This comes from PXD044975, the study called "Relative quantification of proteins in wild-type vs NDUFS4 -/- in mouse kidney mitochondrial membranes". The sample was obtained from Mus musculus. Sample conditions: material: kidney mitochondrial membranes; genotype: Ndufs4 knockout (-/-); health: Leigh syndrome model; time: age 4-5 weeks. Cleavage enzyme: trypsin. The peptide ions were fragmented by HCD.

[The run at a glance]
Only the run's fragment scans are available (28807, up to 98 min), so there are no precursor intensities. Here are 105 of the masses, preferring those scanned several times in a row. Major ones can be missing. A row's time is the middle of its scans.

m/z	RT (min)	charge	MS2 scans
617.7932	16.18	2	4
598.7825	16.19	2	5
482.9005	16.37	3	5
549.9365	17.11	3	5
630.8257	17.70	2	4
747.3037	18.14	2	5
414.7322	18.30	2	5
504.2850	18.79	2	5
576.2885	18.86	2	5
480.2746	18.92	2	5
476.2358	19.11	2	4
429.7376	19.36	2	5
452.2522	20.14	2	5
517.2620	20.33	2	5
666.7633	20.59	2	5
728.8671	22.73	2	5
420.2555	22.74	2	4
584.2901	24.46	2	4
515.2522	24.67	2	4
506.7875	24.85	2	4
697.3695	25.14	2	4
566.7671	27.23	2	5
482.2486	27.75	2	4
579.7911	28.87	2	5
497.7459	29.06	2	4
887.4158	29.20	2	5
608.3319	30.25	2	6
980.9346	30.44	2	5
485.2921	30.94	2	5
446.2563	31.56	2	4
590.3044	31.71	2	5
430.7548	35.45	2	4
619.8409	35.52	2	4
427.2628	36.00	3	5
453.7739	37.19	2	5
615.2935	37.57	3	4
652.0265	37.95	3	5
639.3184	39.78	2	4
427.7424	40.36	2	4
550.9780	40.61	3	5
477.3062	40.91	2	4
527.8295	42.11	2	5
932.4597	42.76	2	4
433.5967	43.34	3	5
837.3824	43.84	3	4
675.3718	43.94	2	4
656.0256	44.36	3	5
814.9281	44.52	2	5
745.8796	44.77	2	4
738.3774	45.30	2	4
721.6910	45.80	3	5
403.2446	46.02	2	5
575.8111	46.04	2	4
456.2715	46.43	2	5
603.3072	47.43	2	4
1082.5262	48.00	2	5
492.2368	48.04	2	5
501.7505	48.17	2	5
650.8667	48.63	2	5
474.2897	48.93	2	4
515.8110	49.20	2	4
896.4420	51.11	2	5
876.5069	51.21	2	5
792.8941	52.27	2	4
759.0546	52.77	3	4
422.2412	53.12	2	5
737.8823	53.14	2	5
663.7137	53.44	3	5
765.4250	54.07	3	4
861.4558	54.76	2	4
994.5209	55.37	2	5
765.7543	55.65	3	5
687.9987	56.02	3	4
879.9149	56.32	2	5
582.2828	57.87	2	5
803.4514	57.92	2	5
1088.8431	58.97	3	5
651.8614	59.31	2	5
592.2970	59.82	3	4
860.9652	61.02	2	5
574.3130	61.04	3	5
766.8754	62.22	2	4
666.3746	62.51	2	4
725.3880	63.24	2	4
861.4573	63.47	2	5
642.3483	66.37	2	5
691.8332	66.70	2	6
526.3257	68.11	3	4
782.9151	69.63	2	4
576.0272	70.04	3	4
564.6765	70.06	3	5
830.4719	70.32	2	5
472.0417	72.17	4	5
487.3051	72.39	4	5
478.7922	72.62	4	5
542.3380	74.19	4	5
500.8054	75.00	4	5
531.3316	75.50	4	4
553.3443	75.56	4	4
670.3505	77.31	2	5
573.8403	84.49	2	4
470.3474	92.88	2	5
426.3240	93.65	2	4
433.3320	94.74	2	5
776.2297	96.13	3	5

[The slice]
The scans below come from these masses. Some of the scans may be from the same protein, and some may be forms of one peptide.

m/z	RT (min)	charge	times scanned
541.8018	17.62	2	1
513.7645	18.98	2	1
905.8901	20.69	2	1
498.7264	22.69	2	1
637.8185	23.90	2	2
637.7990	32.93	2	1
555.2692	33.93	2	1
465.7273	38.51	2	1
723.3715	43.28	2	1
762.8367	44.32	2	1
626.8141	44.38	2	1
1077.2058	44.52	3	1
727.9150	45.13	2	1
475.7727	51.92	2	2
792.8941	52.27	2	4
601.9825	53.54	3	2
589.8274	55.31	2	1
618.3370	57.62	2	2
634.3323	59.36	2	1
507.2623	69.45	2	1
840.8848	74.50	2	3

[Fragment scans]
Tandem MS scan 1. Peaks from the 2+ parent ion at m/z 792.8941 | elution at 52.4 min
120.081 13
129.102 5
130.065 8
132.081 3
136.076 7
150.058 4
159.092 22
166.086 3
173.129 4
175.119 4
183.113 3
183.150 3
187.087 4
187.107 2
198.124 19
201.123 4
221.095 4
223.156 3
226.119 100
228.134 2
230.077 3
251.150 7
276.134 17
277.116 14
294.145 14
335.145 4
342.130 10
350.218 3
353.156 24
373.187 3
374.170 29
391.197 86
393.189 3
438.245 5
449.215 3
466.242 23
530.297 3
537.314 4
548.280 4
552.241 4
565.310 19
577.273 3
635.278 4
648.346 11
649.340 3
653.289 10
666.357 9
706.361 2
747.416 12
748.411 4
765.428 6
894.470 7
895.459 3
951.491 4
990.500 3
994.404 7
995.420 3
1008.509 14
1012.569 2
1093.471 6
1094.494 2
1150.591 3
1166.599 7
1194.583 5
Peptide: TNHLVTVEGGWPQF (confidence 0.99)
Labelled peaks: 120.081 -> Imm-F, 159.092 -> Imm-W, 166.086 -> y1, 173.129 -> internal VT-CO, 183.113 -> internal VT-H2O, 198.124 -> internal PQ-CO, 201.123 -> internal VT, 223.156 -> internal HL-CO, 226.119 -> internal PQ, 251.150 -> internal HL, 276.134 -> y2-H2O, 277.116 -> y2-NH3, 294.145 -> y2, 335.145 -> b3-H2O, 350.218 -> internal HLV, 353.156 -> b3, 373.187 -> y3-H2O, 374.170 -> y3-NH3, 391.197 -> y3, 438.245 -> a4, 449.215 -> b4-NH3, 466.242 -> b4, 537.314 -> a5, 548.280 -> b5-NH3, 565.310 -> b5, 577.273 -> y4, 648.346 -> b6-H2O, 666.357 -> b6, 747.416 -> b7-H2O, 765.428 -> b7, 894.470 -> b8, 951.491 -> b9, 990.500 -> b10-H2O, 1008.509 -> b10, 1166.599 -> a11, 1194.583 -> b11

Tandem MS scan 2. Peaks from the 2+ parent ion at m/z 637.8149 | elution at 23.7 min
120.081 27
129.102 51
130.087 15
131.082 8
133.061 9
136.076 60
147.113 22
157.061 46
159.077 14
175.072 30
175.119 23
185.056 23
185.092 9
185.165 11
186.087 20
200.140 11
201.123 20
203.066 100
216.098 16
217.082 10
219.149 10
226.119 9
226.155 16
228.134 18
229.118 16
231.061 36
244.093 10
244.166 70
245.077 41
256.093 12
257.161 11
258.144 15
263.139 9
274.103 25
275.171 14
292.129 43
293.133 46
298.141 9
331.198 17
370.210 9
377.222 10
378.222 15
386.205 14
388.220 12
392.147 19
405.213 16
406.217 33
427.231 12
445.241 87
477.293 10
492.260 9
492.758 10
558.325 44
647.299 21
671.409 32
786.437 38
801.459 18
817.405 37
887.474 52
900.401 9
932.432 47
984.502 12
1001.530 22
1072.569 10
Peptide: SDANTDLIGGSPK (confidence 0.99)
Labelled peaks: 129.102 -> y1-H2O, 130.087 -> y1-NH3, 147.113 -> y1, 175.072 -> a2, 185.056 -> b2-H2O, 185.092 -> internal SP, 186.087 -> internal AN, 201.123 -> internal DL-CO, 203.066 -> b2, 216.098 -> internal NT, 217.082 -> internal TD, 226.155 -> y2-H2O, 228.134 -> internal IGG, 229.118 -> internal DL, 244.166 -> y2, 256.093 -> b3-H2O, 274.103 -> b3, 331.198 -> y3, 370.210 -> y4-H2O, 388.220 -> y4, 427.231 -> y5-H2O, 445.241 -> y5, 492.260 -> y10-H2O^2+, 492.758 -> y10-NH3^2+, 558.325 -> y6, 671.409 -> y7, 786.437 -> y8, 984.502 -> y10-NH3, 1001.530 -> y10, 1072.569 -> y11

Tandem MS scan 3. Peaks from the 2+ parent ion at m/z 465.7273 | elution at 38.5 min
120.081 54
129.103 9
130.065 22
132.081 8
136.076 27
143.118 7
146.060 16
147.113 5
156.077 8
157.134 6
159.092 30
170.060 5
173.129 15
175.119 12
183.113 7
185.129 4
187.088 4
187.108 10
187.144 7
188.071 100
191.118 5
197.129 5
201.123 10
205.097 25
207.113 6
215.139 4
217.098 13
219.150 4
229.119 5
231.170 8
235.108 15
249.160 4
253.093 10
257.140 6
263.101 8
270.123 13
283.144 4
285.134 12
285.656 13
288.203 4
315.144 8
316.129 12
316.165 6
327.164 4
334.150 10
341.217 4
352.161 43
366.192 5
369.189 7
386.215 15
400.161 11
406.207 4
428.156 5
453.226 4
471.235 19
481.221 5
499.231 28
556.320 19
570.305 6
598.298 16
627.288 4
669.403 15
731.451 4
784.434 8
Peptide: VDHFVQW (confidence 0.95)
Labelled peaks: 120.081 -> Imm-F, 159.092 -> Imm-W, 187.088 -> y1-H2O, 187.108 -> a2, 205.097 -> y1, 315.144 -> y2-H2O, 316.129 -> y2-NH3, 334.150 -> b3-H2O, 352.161 -> b3, 400.161 -> internal DHF, 471.235 -> a4, 481.221 -> b4-H2O, 499.231 -> b4, 570.305 -> a5, 598.298 -> b5

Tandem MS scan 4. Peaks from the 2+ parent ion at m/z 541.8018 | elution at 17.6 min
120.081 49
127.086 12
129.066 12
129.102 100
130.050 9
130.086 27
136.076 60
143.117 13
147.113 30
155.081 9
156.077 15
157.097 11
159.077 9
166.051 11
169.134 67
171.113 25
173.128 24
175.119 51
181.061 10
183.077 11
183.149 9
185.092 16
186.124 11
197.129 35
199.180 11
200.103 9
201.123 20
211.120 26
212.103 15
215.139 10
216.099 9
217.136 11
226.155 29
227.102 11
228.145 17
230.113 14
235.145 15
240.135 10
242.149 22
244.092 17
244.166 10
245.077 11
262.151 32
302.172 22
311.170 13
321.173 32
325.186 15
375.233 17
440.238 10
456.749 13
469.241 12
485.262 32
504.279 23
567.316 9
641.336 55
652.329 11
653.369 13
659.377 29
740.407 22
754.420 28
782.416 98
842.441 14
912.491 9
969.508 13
Peptide: IGATVHELSR (confidence 0.99)
Labelled peaks: 143.117 -> a2, 171.113 -> b2, 175.119 -> y1, 212.103 -> internal GAT-H2O, 230.113 -> internal GAT, 242.149 -> b3, 262.151 -> y2, 321.173 -> y5^2+, 325.186 -> b4-H2O, 375.233 -> y3, 456.749 -> y8^2+, 485.262 -> y9^2+, 504.279 -> y4, 641.336 -> y5, 740.407 -> y6, 912.491 -> y8, 969.508 -> y9

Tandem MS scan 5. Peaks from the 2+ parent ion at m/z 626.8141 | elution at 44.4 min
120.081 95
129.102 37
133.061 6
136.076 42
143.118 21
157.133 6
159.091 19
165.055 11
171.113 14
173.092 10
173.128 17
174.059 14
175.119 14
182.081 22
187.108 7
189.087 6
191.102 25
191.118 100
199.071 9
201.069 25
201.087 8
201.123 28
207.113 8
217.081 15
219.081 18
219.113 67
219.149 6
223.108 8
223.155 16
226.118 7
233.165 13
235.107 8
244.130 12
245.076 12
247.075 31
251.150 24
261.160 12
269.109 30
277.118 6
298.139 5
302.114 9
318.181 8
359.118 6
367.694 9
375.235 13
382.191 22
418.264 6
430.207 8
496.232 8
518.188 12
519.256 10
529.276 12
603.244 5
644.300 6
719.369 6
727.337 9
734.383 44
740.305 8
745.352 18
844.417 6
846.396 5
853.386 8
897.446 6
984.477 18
Peptide: AFVTDWDKVTA (confidence 0.65) or none of these (confidence 0.35)
Labelled peaks: 120.081 -> Imm-F, 159.091 -> Imm-W, 173.092 -> y2-H2O, 191.102 -> y2, 191.118 -> a2, 219.113 -> b2, 318.181 -> b3, 418.264 -> y4, 430.207 -> internal WDK, 518.188 -> internal TDWD, 529.276 -> internal WDKV, 719.369 -> y6

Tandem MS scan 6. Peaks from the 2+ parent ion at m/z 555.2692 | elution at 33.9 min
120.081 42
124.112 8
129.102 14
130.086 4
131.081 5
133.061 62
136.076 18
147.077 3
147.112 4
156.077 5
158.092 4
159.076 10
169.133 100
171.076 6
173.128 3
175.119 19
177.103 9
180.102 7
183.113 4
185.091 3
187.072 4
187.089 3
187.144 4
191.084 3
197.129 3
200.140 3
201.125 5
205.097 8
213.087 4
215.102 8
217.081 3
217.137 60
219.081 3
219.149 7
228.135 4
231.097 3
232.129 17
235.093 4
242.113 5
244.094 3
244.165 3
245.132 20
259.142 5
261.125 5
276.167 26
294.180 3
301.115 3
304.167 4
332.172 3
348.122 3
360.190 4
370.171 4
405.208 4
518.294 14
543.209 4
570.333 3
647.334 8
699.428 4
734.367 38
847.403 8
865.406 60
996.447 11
Peptide: LMMSELETR (confidence 0.99)
Labelled peaks: 158.092 -> y1-NH3, 175.119 -> y1, 217.137 -> a2, 245.132 -> b2, 259.142 -> y2-NH3, 276.167 -> y2, 348.122 -> internal MSE, 405.208 -> y3, 518.294 -> y4, 647.334 -> y5, 734.367 -> y6, 847.403 -> y7-H2O, 865.406 -> y7, 996.447 -> y8

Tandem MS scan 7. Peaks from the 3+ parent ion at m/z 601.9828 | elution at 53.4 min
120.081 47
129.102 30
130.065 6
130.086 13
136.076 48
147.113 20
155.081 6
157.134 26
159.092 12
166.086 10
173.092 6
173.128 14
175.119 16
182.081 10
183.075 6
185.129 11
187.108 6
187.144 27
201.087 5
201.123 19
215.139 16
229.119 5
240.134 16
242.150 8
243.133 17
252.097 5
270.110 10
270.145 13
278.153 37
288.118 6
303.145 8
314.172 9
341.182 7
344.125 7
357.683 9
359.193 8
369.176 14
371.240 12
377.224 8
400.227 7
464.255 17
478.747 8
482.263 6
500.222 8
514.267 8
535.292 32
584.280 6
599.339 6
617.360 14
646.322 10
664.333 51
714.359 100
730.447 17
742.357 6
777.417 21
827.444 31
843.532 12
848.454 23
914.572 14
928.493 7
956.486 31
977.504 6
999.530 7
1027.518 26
Peptide: TIRPMDIEAIEASVMK (confidence 0.99)
Labelled peaks: 129.102 -> y1-H2O, 130.086 -> y1-NH3, 147.113 -> y1, 157.134 -> internal AI-CO, 173.092 -> internal EA-CO, 183.075 -> internal EA-H2O, 185.129 -> internal AI, 187.108 -> internal SV, 187.144 -> a2, 201.087 -> internal EA, 201.123 -> internal DI-CO, 215.139 -> b2, 229.119 -> internal DI, 243.133 -> internal IE, 270.110 -> internal EAS-H2O, 278.153 -> y2, 288.118 -> internal EAS, 314.172 -> internal IEA, 344.125 -> internal PMD, 357.683 -> b6^2+, 371.240 -> b3, 377.224 -> y3, 464.255 -> y4, 478.747 -> b8^2+, 514.267 -> b9^2+, 535.292 -> y5, 599.339 -> b5, 646.322 -> y6-H2O, 664.333 -> y6, 714.359 -> b6, 777.417 -> y7, 827.444 -> b7, 848.454 -> y8, 928.493 -> a8, 956.486 -> b8, 977.504 -> y9, 999.530 -> a9, 1027.518 -> b9

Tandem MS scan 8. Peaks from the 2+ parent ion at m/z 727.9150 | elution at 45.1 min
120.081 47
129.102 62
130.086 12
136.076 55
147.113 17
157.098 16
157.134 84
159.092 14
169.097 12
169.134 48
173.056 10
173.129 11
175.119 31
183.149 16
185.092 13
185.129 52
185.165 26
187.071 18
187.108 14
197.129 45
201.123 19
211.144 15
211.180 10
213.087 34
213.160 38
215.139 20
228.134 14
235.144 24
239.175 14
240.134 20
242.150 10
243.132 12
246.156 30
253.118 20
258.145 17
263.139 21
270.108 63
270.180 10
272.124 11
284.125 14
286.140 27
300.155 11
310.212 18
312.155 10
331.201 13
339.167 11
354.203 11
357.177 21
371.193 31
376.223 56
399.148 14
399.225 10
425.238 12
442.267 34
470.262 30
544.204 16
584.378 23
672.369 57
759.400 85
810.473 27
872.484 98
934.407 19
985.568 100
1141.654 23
Peptide: ALEGVILSPSLEAR (confidence 0.99)
Labelled peaks: 157.134 -> a2, 175.119 -> y1, 185.129 -> b2, 246.156 -> y2, 270.180 -> internal GVI, 272.124 -> internal SPS, 286.140 -> internal EGV, 300.155 -> internal LEG, 371.193 -> b4, 399.225 -> internal LEGV, 442.267 -> a5, 470.262 -> b5, 672.369 -> y6, 759.400 -> y7, 872.484 -> y8, 985.568 -> y9, 1141.654 -> y11

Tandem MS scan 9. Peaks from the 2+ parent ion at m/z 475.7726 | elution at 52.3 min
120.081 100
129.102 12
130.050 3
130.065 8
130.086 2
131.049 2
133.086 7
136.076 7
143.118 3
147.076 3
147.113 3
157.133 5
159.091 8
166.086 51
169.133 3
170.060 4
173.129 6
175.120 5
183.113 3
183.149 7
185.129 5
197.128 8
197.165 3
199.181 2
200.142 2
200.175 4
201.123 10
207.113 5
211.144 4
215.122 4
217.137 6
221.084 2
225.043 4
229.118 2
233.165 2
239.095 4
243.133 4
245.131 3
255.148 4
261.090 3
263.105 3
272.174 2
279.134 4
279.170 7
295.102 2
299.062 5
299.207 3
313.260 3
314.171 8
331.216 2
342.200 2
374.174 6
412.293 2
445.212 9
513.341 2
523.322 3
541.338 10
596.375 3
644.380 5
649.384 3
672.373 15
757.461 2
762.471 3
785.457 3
Peptide: KVALEMLF (confidence 0.95)
Labelled peaks: 120.081 -> Imm-F, 157.133 -> internal AL-CO, 166.086 -> y1, 185.129 -> internal AL, 200.175 -> a2, 211.144 -> b2-NH3, 217.137 -> internal ML-CO, 243.133 -> internal LE, 245.131 -> internal ML, 261.090 -> internal EM, 279.170 -> y2, 299.207 -> b3, 314.171 -> internal ALE, 374.174 -> internal LEM, 412.293 -> b4, 445.212 -> internal ALEM, 513.341 -> a5, 523.322 -> b5-H2O, 541.338 -> b5, 644.380 -> a6, 672.373 -> b6, 757.461 -> a7, 785.457 -> b7

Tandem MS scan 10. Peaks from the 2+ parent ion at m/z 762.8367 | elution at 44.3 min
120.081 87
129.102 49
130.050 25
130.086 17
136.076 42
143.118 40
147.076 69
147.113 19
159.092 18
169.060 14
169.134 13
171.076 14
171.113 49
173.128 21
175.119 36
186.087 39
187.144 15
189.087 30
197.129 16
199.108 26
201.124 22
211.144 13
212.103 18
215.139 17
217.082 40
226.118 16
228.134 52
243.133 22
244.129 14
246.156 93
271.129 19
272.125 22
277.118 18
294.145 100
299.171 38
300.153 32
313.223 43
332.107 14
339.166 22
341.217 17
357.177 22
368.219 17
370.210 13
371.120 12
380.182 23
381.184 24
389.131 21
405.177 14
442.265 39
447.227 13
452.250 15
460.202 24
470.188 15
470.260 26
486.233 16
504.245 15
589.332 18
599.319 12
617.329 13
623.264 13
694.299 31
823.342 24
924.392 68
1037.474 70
Peptide: SEDGVLTEAMMDAR (confidence 0.99)
Labelled peaks: 175.119 -> y1, 189.087 -> a2, 217.082 -> b2, 246.156 -> y2, 272.125 -> internal DGV, 332.107 -> b3, 371.120 -> b4-H2O, 389.131 -> b4, 470.188 -> b5-H2O, 623.264 -> y5, 694.299 -> y6, 823.342 -> y7, 924.392 -> y8, 1037.474 -> y9

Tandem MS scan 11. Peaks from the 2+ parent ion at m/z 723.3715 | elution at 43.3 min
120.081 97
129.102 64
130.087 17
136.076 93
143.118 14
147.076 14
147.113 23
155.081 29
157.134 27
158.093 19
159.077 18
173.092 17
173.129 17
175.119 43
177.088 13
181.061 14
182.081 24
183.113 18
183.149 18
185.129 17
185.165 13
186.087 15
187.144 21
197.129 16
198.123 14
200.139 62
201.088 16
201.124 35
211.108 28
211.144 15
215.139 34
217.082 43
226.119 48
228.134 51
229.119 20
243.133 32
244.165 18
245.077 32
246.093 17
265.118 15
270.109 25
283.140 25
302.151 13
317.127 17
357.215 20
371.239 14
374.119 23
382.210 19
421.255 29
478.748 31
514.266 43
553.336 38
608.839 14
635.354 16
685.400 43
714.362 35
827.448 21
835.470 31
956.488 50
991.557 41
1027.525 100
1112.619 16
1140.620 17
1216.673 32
Compared with scan 7, the neutral mass is about 358.20 Da lighter. Shared peaks include that scan's b2, b3, b6, b7, b8, b8^2+, b9 and b9^2+. Shifted by that mass: scan 7's y5 to 177.088 (y2 here).
Peptide: TIRPMDIEAIEAS (confidence 0.99)
Labelled peaks: 159.077 -> y2-H2O, 177.088 -> y2, 187.144 -> a2, 197.129 -> b2-H2O, 215.139 -> b2, 371.239 -> b3, 478.748 -> b8^2+, 514.266 -> b9^2+, 714.362 -> b6, 827.448 -> b7, 956.488 -> b8, 1027.525 -> b9, 1112.619 -> a10, 1140.620 -> b10

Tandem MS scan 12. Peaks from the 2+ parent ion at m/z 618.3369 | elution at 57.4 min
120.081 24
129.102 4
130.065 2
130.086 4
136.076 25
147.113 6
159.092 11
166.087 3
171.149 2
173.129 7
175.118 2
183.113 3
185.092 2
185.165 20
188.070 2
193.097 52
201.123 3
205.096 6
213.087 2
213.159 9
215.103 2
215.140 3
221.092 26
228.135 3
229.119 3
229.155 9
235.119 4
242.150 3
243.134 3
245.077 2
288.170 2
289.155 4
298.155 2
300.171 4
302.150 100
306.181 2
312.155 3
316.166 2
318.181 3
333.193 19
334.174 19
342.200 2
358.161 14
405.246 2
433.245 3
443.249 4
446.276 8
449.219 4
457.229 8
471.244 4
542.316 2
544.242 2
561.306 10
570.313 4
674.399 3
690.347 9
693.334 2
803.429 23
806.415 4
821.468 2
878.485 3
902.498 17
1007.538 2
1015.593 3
Peptide: GYIVIEDLWK (confidence 0.99)
Labelled peaks: 129.102 -> y1-H2O, 130.086 -> y1-NH3, 136.076 -> Imm-Y, 147.113 -> y1, 159.092 -> Imm-W, 185.165 -> internal IV-CO, 193.097 -> a2, 201.123 -> internal DL-CO, 213.159 -> internal IV, 215.140 -> internal IE-CO, 221.092 -> b2, 229.119 -> internal DL, 243.134 -> internal IE, 245.077 -> internal ED, 300.171 -> internal LW, 306.181 -> a3, 316.166 -> b3-H2O, 333.193 -> y2, 334.174 -> b3, 342.200 -> internal VIE, 358.161 -> internal IED, 405.246 -> a4, 433.245 -> b4, 446.276 -> y3, 457.229 -> internal VIED, 471.244 -> internal IEDL, 544.242 -> internal EDLW, 561.306 -> y4, 690.347 -> y5, 803.429 -> y6, 902.498 -> y7

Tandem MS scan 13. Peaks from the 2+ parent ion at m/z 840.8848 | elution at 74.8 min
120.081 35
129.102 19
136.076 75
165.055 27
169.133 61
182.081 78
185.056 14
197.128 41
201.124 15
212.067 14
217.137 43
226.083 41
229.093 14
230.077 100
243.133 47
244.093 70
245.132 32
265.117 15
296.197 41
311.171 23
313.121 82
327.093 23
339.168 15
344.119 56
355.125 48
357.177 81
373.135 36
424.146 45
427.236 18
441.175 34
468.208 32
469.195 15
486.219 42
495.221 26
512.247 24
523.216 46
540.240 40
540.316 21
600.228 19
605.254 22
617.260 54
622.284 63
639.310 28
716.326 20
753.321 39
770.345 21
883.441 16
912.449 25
Peptide: DNNPVVMLENELMY (confidence 0.99)
Labelled peaks: 136.076 -> Imm-Y, 169.133 -> internal PV-CO, 182.081 -> y1, 197.128 -> internal PV, 212.067 -> b2-H2O, 217.137 -> internal ML-CO, 226.083 -> internal EN-H2O, 229.093 -> internal NN, 230.077 -> b2, 243.133 -> internal LE, 244.093 -> internal EN, 245.132 -> internal ML, 296.197 -> internal PVV, 311.171 -> internal NPV, 313.121 -> y2, 327.093 -> b3-NH3, 339.168 -> internal LEN-H2O, 344.119 -> b3, 355.125 -> internal ENE-H2O, 357.177 -> internal LEN, 373.135 -> internal ENE, 424.146 -> b4-NH3, 427.236 -> internal PVVM, 441.175 -> b4, 486.219 -> internal LENE, 512.247 -> a5, 523.216 -> b5-NH3, 540.240 -> b5, 622.284 -> b6-NH3, 639.310 -> b6, 753.321 -> b7-NH3, 770.345 -> b7, 883.441 -> b8

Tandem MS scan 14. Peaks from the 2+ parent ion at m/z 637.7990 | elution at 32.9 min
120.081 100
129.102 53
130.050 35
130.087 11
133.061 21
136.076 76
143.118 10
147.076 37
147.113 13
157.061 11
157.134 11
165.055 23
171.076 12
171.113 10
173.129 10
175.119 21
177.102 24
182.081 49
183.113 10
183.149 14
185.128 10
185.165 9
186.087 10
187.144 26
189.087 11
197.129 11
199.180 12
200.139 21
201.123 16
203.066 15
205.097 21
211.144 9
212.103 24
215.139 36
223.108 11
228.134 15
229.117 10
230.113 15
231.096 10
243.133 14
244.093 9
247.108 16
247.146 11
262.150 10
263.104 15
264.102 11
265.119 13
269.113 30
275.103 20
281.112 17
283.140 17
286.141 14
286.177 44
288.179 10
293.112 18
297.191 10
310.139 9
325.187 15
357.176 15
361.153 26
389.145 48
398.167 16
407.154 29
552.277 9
Peptide: KLSDFGQETSY (confidence 0.35) or none of these (confidence 0.65)
Labelled peaks: 120.081 -> Imm-F, 136.076 -> Imm-Y, 182.081 -> y1, 269.113 -> y2

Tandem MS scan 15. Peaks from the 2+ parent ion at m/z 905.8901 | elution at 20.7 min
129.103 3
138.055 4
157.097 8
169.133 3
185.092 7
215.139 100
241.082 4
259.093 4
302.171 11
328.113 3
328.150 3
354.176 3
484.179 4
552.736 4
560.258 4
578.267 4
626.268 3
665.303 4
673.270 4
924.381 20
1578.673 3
Peptide: SPQQHSSGDPTEEESPV (confidence 0.90)
Labelled peaks: 157.097 -> a2, 185.092 -> b2, 215.139 -> y2, 241.082 -> internal EE-H2O, 259.093 -> internal EE, 302.171 -> y3, 328.150 -> internal PTE, 354.176 -> internal PQQ, 552.736 -> b11-H2O^2+, 560.258 -> y5, 578.267 -> b5, 626.268 -> b12^2+, 665.303 -> b6, 673.270 -> internal PTEEES, 924.381 -> b9

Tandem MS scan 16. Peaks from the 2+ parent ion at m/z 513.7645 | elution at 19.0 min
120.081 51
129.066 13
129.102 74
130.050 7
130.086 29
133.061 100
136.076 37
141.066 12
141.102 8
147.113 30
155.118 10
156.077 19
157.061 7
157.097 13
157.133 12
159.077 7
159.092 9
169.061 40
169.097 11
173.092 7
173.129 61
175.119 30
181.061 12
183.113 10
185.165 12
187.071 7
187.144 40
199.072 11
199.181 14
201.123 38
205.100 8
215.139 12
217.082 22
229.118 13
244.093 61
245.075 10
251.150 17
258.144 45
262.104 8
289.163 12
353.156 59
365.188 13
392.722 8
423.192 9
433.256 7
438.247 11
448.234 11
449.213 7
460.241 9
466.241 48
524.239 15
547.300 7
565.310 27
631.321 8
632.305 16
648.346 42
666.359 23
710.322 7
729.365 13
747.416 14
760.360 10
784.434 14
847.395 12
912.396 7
Relative to scan 1, the neutral mass is about 558.26 Da lighter. Recurring here: scan 1's b3, b4, b5 and b6.
Peptide: TNHLVTVEGG (confidence 0.99)
Labelled peaks: 133.061 -> y2, 199.072 -> b2-NH3, 244.093 -> y3-H2O, 262.104 -> y3, 353.156 -> b3, 438.247 -> a4, 448.234 -> b4-H2O, 449.213 -> b4-NH3, 466.241 -> b4, 547.300 -> b5-H2O, 565.310 -> b5, 648.346 -> b6-H2O, 666.359 -> b6, 747.416 -> b7-H2O

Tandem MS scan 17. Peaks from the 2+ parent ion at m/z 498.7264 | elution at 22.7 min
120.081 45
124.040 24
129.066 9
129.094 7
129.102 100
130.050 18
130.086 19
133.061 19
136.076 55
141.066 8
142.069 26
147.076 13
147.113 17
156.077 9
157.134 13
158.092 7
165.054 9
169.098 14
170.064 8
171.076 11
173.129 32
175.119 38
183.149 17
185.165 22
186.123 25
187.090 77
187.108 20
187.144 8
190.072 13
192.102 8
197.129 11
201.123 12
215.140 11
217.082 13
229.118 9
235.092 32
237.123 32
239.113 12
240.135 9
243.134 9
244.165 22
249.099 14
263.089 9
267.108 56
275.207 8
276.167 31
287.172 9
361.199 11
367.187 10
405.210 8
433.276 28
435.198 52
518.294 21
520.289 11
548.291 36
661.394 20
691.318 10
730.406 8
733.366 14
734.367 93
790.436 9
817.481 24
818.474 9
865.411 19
Compared with scan 6, the neutral mass is about 113.09 Da lighter. Shared peaks include scan 6's y1, y2, y3, y4, y6 and y7.
Peptide: MMSELETR (confidence 0.99)
Labelled peaks: 158.092 -> y1-NH3, 175.119 -> y1, 235.092 -> a2, 263.089 -> b2, 276.167 -> y2, 405.210 -> y3, 518.294 -> y4, 734.367 -> y6, 865.411 -> y7

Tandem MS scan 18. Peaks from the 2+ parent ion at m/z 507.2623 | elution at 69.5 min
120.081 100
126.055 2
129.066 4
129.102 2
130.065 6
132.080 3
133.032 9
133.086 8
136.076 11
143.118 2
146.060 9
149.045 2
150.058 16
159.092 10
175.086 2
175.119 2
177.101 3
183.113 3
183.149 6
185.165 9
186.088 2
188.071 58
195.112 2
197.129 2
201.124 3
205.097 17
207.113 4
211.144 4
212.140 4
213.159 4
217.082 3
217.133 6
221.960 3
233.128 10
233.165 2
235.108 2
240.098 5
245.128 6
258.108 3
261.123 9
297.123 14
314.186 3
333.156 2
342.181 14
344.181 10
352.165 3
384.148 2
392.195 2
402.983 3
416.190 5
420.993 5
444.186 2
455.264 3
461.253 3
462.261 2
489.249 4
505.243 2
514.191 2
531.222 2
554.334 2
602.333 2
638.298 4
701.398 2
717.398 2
Peptide: LVYPPFFM (confidence 0.65) or none of these (confidence 0.35)
Labelled peaks: 120.081 -> Imm-F, 136.076 -> Imm-Y, 150.058 -> y1, 185.165 -> a2, 213.159 -> b2, 297.123 -> y2, 342.181 -> internal PPF, 392.195 -> internal PFF, 444.186 -> y3, 455.264 -> b4-H2O, 489.249 -> internal PPFF, 505.243 -> internal YPPF, 638.298 -> y5, 717.398 -> b6

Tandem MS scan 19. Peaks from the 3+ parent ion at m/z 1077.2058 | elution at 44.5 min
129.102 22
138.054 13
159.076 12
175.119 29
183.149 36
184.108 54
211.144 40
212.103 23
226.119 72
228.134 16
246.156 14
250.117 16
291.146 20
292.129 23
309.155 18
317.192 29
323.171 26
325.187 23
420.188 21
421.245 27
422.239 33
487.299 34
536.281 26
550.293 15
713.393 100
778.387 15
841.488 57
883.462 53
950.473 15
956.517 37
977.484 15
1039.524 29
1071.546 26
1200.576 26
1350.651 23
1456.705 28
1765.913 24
Peptide: NPPQVQGIDDITGEPLVQQEDDKPEAVAAR (confidence 0.99)
Labelled peaks: 159.076 -> internal TG, 175.119 -> y1, 183.149 -> internal PL-CO, 184.108 -> a2, 211.144 -> internal PL, 212.103 -> b2, 226.119 -> internal PQ, 228.134 -> internal QV, 246.156 -> y2, 291.146 -> b3-H2O, 292.129 -> b3-NH3, 309.155 -> b3, 317.192 -> y3, 323.171 -> internal PPQ, 325.187 -> internal PQV, 420.188 -> b4-NH3, 421.245 -> y8^2+, 422.239 -> internal PPQV, 487.299 -> y5, 536.281 -> b5, 713.393 -> y7, 778.387 -> y14^2+, 841.488 -> y8, 883.462 -> y16^2+, 956.517 -> y9, 1071.546 -> y10, 1200.576 -> y11, 1456.705 -> y13, 1765.913 -> y16

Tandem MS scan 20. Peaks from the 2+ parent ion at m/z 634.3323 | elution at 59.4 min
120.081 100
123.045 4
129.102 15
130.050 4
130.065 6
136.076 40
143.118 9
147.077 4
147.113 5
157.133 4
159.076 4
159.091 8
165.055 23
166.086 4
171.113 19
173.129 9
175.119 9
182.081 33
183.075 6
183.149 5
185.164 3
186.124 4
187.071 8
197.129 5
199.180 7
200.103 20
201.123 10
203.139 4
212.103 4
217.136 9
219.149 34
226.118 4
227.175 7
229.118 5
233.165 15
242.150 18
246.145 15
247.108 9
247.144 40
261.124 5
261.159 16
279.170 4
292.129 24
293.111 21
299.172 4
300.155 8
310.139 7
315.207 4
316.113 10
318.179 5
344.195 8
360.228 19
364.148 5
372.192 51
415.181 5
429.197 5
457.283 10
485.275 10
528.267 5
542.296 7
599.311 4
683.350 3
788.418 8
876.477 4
Peptide: VFLLGEEVAQY (confidence 0.99)
Labelled peaks: 120.081 -> Imm-F, 136.076 -> Imm-Y, 182.081 -> y1, 219.149 -> a2, 247.144 -> b2, 292.129 -> y2-H2O, 293.111 -> y2-NH3, 299.172 -> internal VAQ, 300.155 -> internal LGE, 310.139 -> y2, 316.113 -> internal GEE, 360.228 -> b3, 364.148 -> y3-NH3, 415.181 -> internal GEEV, 429.197 -> internal LGEE, 788.418 -> b7

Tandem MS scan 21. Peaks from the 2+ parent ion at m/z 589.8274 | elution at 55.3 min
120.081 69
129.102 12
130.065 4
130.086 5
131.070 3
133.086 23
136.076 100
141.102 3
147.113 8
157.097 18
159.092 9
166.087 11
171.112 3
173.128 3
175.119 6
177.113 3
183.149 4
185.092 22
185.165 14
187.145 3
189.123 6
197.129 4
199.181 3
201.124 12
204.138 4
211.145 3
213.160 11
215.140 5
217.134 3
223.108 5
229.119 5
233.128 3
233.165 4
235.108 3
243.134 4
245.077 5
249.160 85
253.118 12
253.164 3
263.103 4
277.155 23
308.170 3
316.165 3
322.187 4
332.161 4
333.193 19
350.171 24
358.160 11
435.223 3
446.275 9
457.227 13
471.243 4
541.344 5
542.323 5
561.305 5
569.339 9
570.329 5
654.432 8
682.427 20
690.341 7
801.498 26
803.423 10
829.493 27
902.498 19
Relative to scan 12, the neutral mass is about 57.02 Da lighter. Shared peaks include scan 12's y1, y2, y3, y4, y5, y6 and y7. Shifted by that mass: scan 12's b3 to 277.155 (b2 here).
Peptide: YIVIEDLWK (confidence 0.99)
Labelled peaks: 129.102 -> y1-H2O, 130.086 -> y1-NH3, 136.076 -> Imm-Y, 147.113 -> y1, 159.092 -> Imm-W, 249.160 -> a2, 277.155 -> b2, 316.165 -> y2-NH3, 333.193 -> y2, 358.160 -> internal IED, 446.275 -> y3, 457.227 -> internal VIED, 471.243 -> internal IEDL, 561.305 -> y4, 690.341 -> y5, 803.423 -> y6, 902.498 -> y7

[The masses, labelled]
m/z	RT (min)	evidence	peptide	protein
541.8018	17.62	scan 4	IGATVHELSR	Pah
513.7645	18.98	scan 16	TNHLVTVEGG	Pdhb
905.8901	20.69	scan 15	SPQQHSSGDPTEEESPV	Slc16a1
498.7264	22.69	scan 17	MMSELETR	Ak4
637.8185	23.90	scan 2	SDANTDLIGGSPK	Slc16a1
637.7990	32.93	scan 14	KLSDFGQETSY (only a guess)	Pah, if the peptide is right
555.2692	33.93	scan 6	LMMSELETR	Ak4
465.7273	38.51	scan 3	VDHFVQW	Apoo
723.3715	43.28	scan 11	TIRPMDIEAIEAS	Pdhb
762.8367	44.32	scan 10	SEDGVLTEAMMDAR	Atad3a
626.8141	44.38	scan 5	AFVTDWDKVTA (uncertain)	Atad3a, if the peptide is right
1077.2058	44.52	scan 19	NPPQVQGIDDITGEPLVQQEDDKPEAVAAR	Ak4
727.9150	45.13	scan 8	ALEGVILSPSLEAR	Atad3a
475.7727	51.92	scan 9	KVALEMLF	Echdc3
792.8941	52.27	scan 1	TNHLVTVEGGWPQF	Pdhb
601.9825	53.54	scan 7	TIRPMDIEAIEASVMK	Pdhb
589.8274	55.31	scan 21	YIVIEDLWK	Apoo
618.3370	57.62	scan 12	GYIVIEDLWK	Apoo
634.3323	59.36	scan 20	VFLLGEEVAQY	Pdhb
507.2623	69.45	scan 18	LVYPPFFM (uncertain)	Apoo, if the peptide is right
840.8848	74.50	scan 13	DNNPVVMLENELMY	Pdhb

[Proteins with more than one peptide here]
- Scans 1, 7, 11, 13, 16 and 20: 6 peptides of Pyruvate dehydrogenase E1 component subunit beta, mitochondrial (Pdhb, Q9D051). These scans cover residues 53-63, 193-206 and 270-299 of its 359 residues.
- Scans 2 and 15: 2 peptides of Monocarboxylate transporter 1 (Slc16a1, P53986). These scans cover residues 220-232 and 477-493 of its 493 residues.
- Scans 3, 12 and 21: 3 peptides of MICOS complex subunit Mic26 (Apoo, Q9DCZ4). These scans cover residues 89-95 and 173-182 of its 198 residues. Scan 18 may belong here too.
- Scans 6, 17 and 19: 3 peptides of Adenylate kinase 4, mitochondrial (Ak4, Q9WUR9). These scans cover residues 72-80 and 141-170 of its 223 residues.
- Scans 8 and 10: 2 peptides of ATPase family AAA domain-containing protein 3A (Atad3a, Q925I1). These scans cover residues 313-326 and 543-556 of its 591 residues. Scan 5 may belong here too.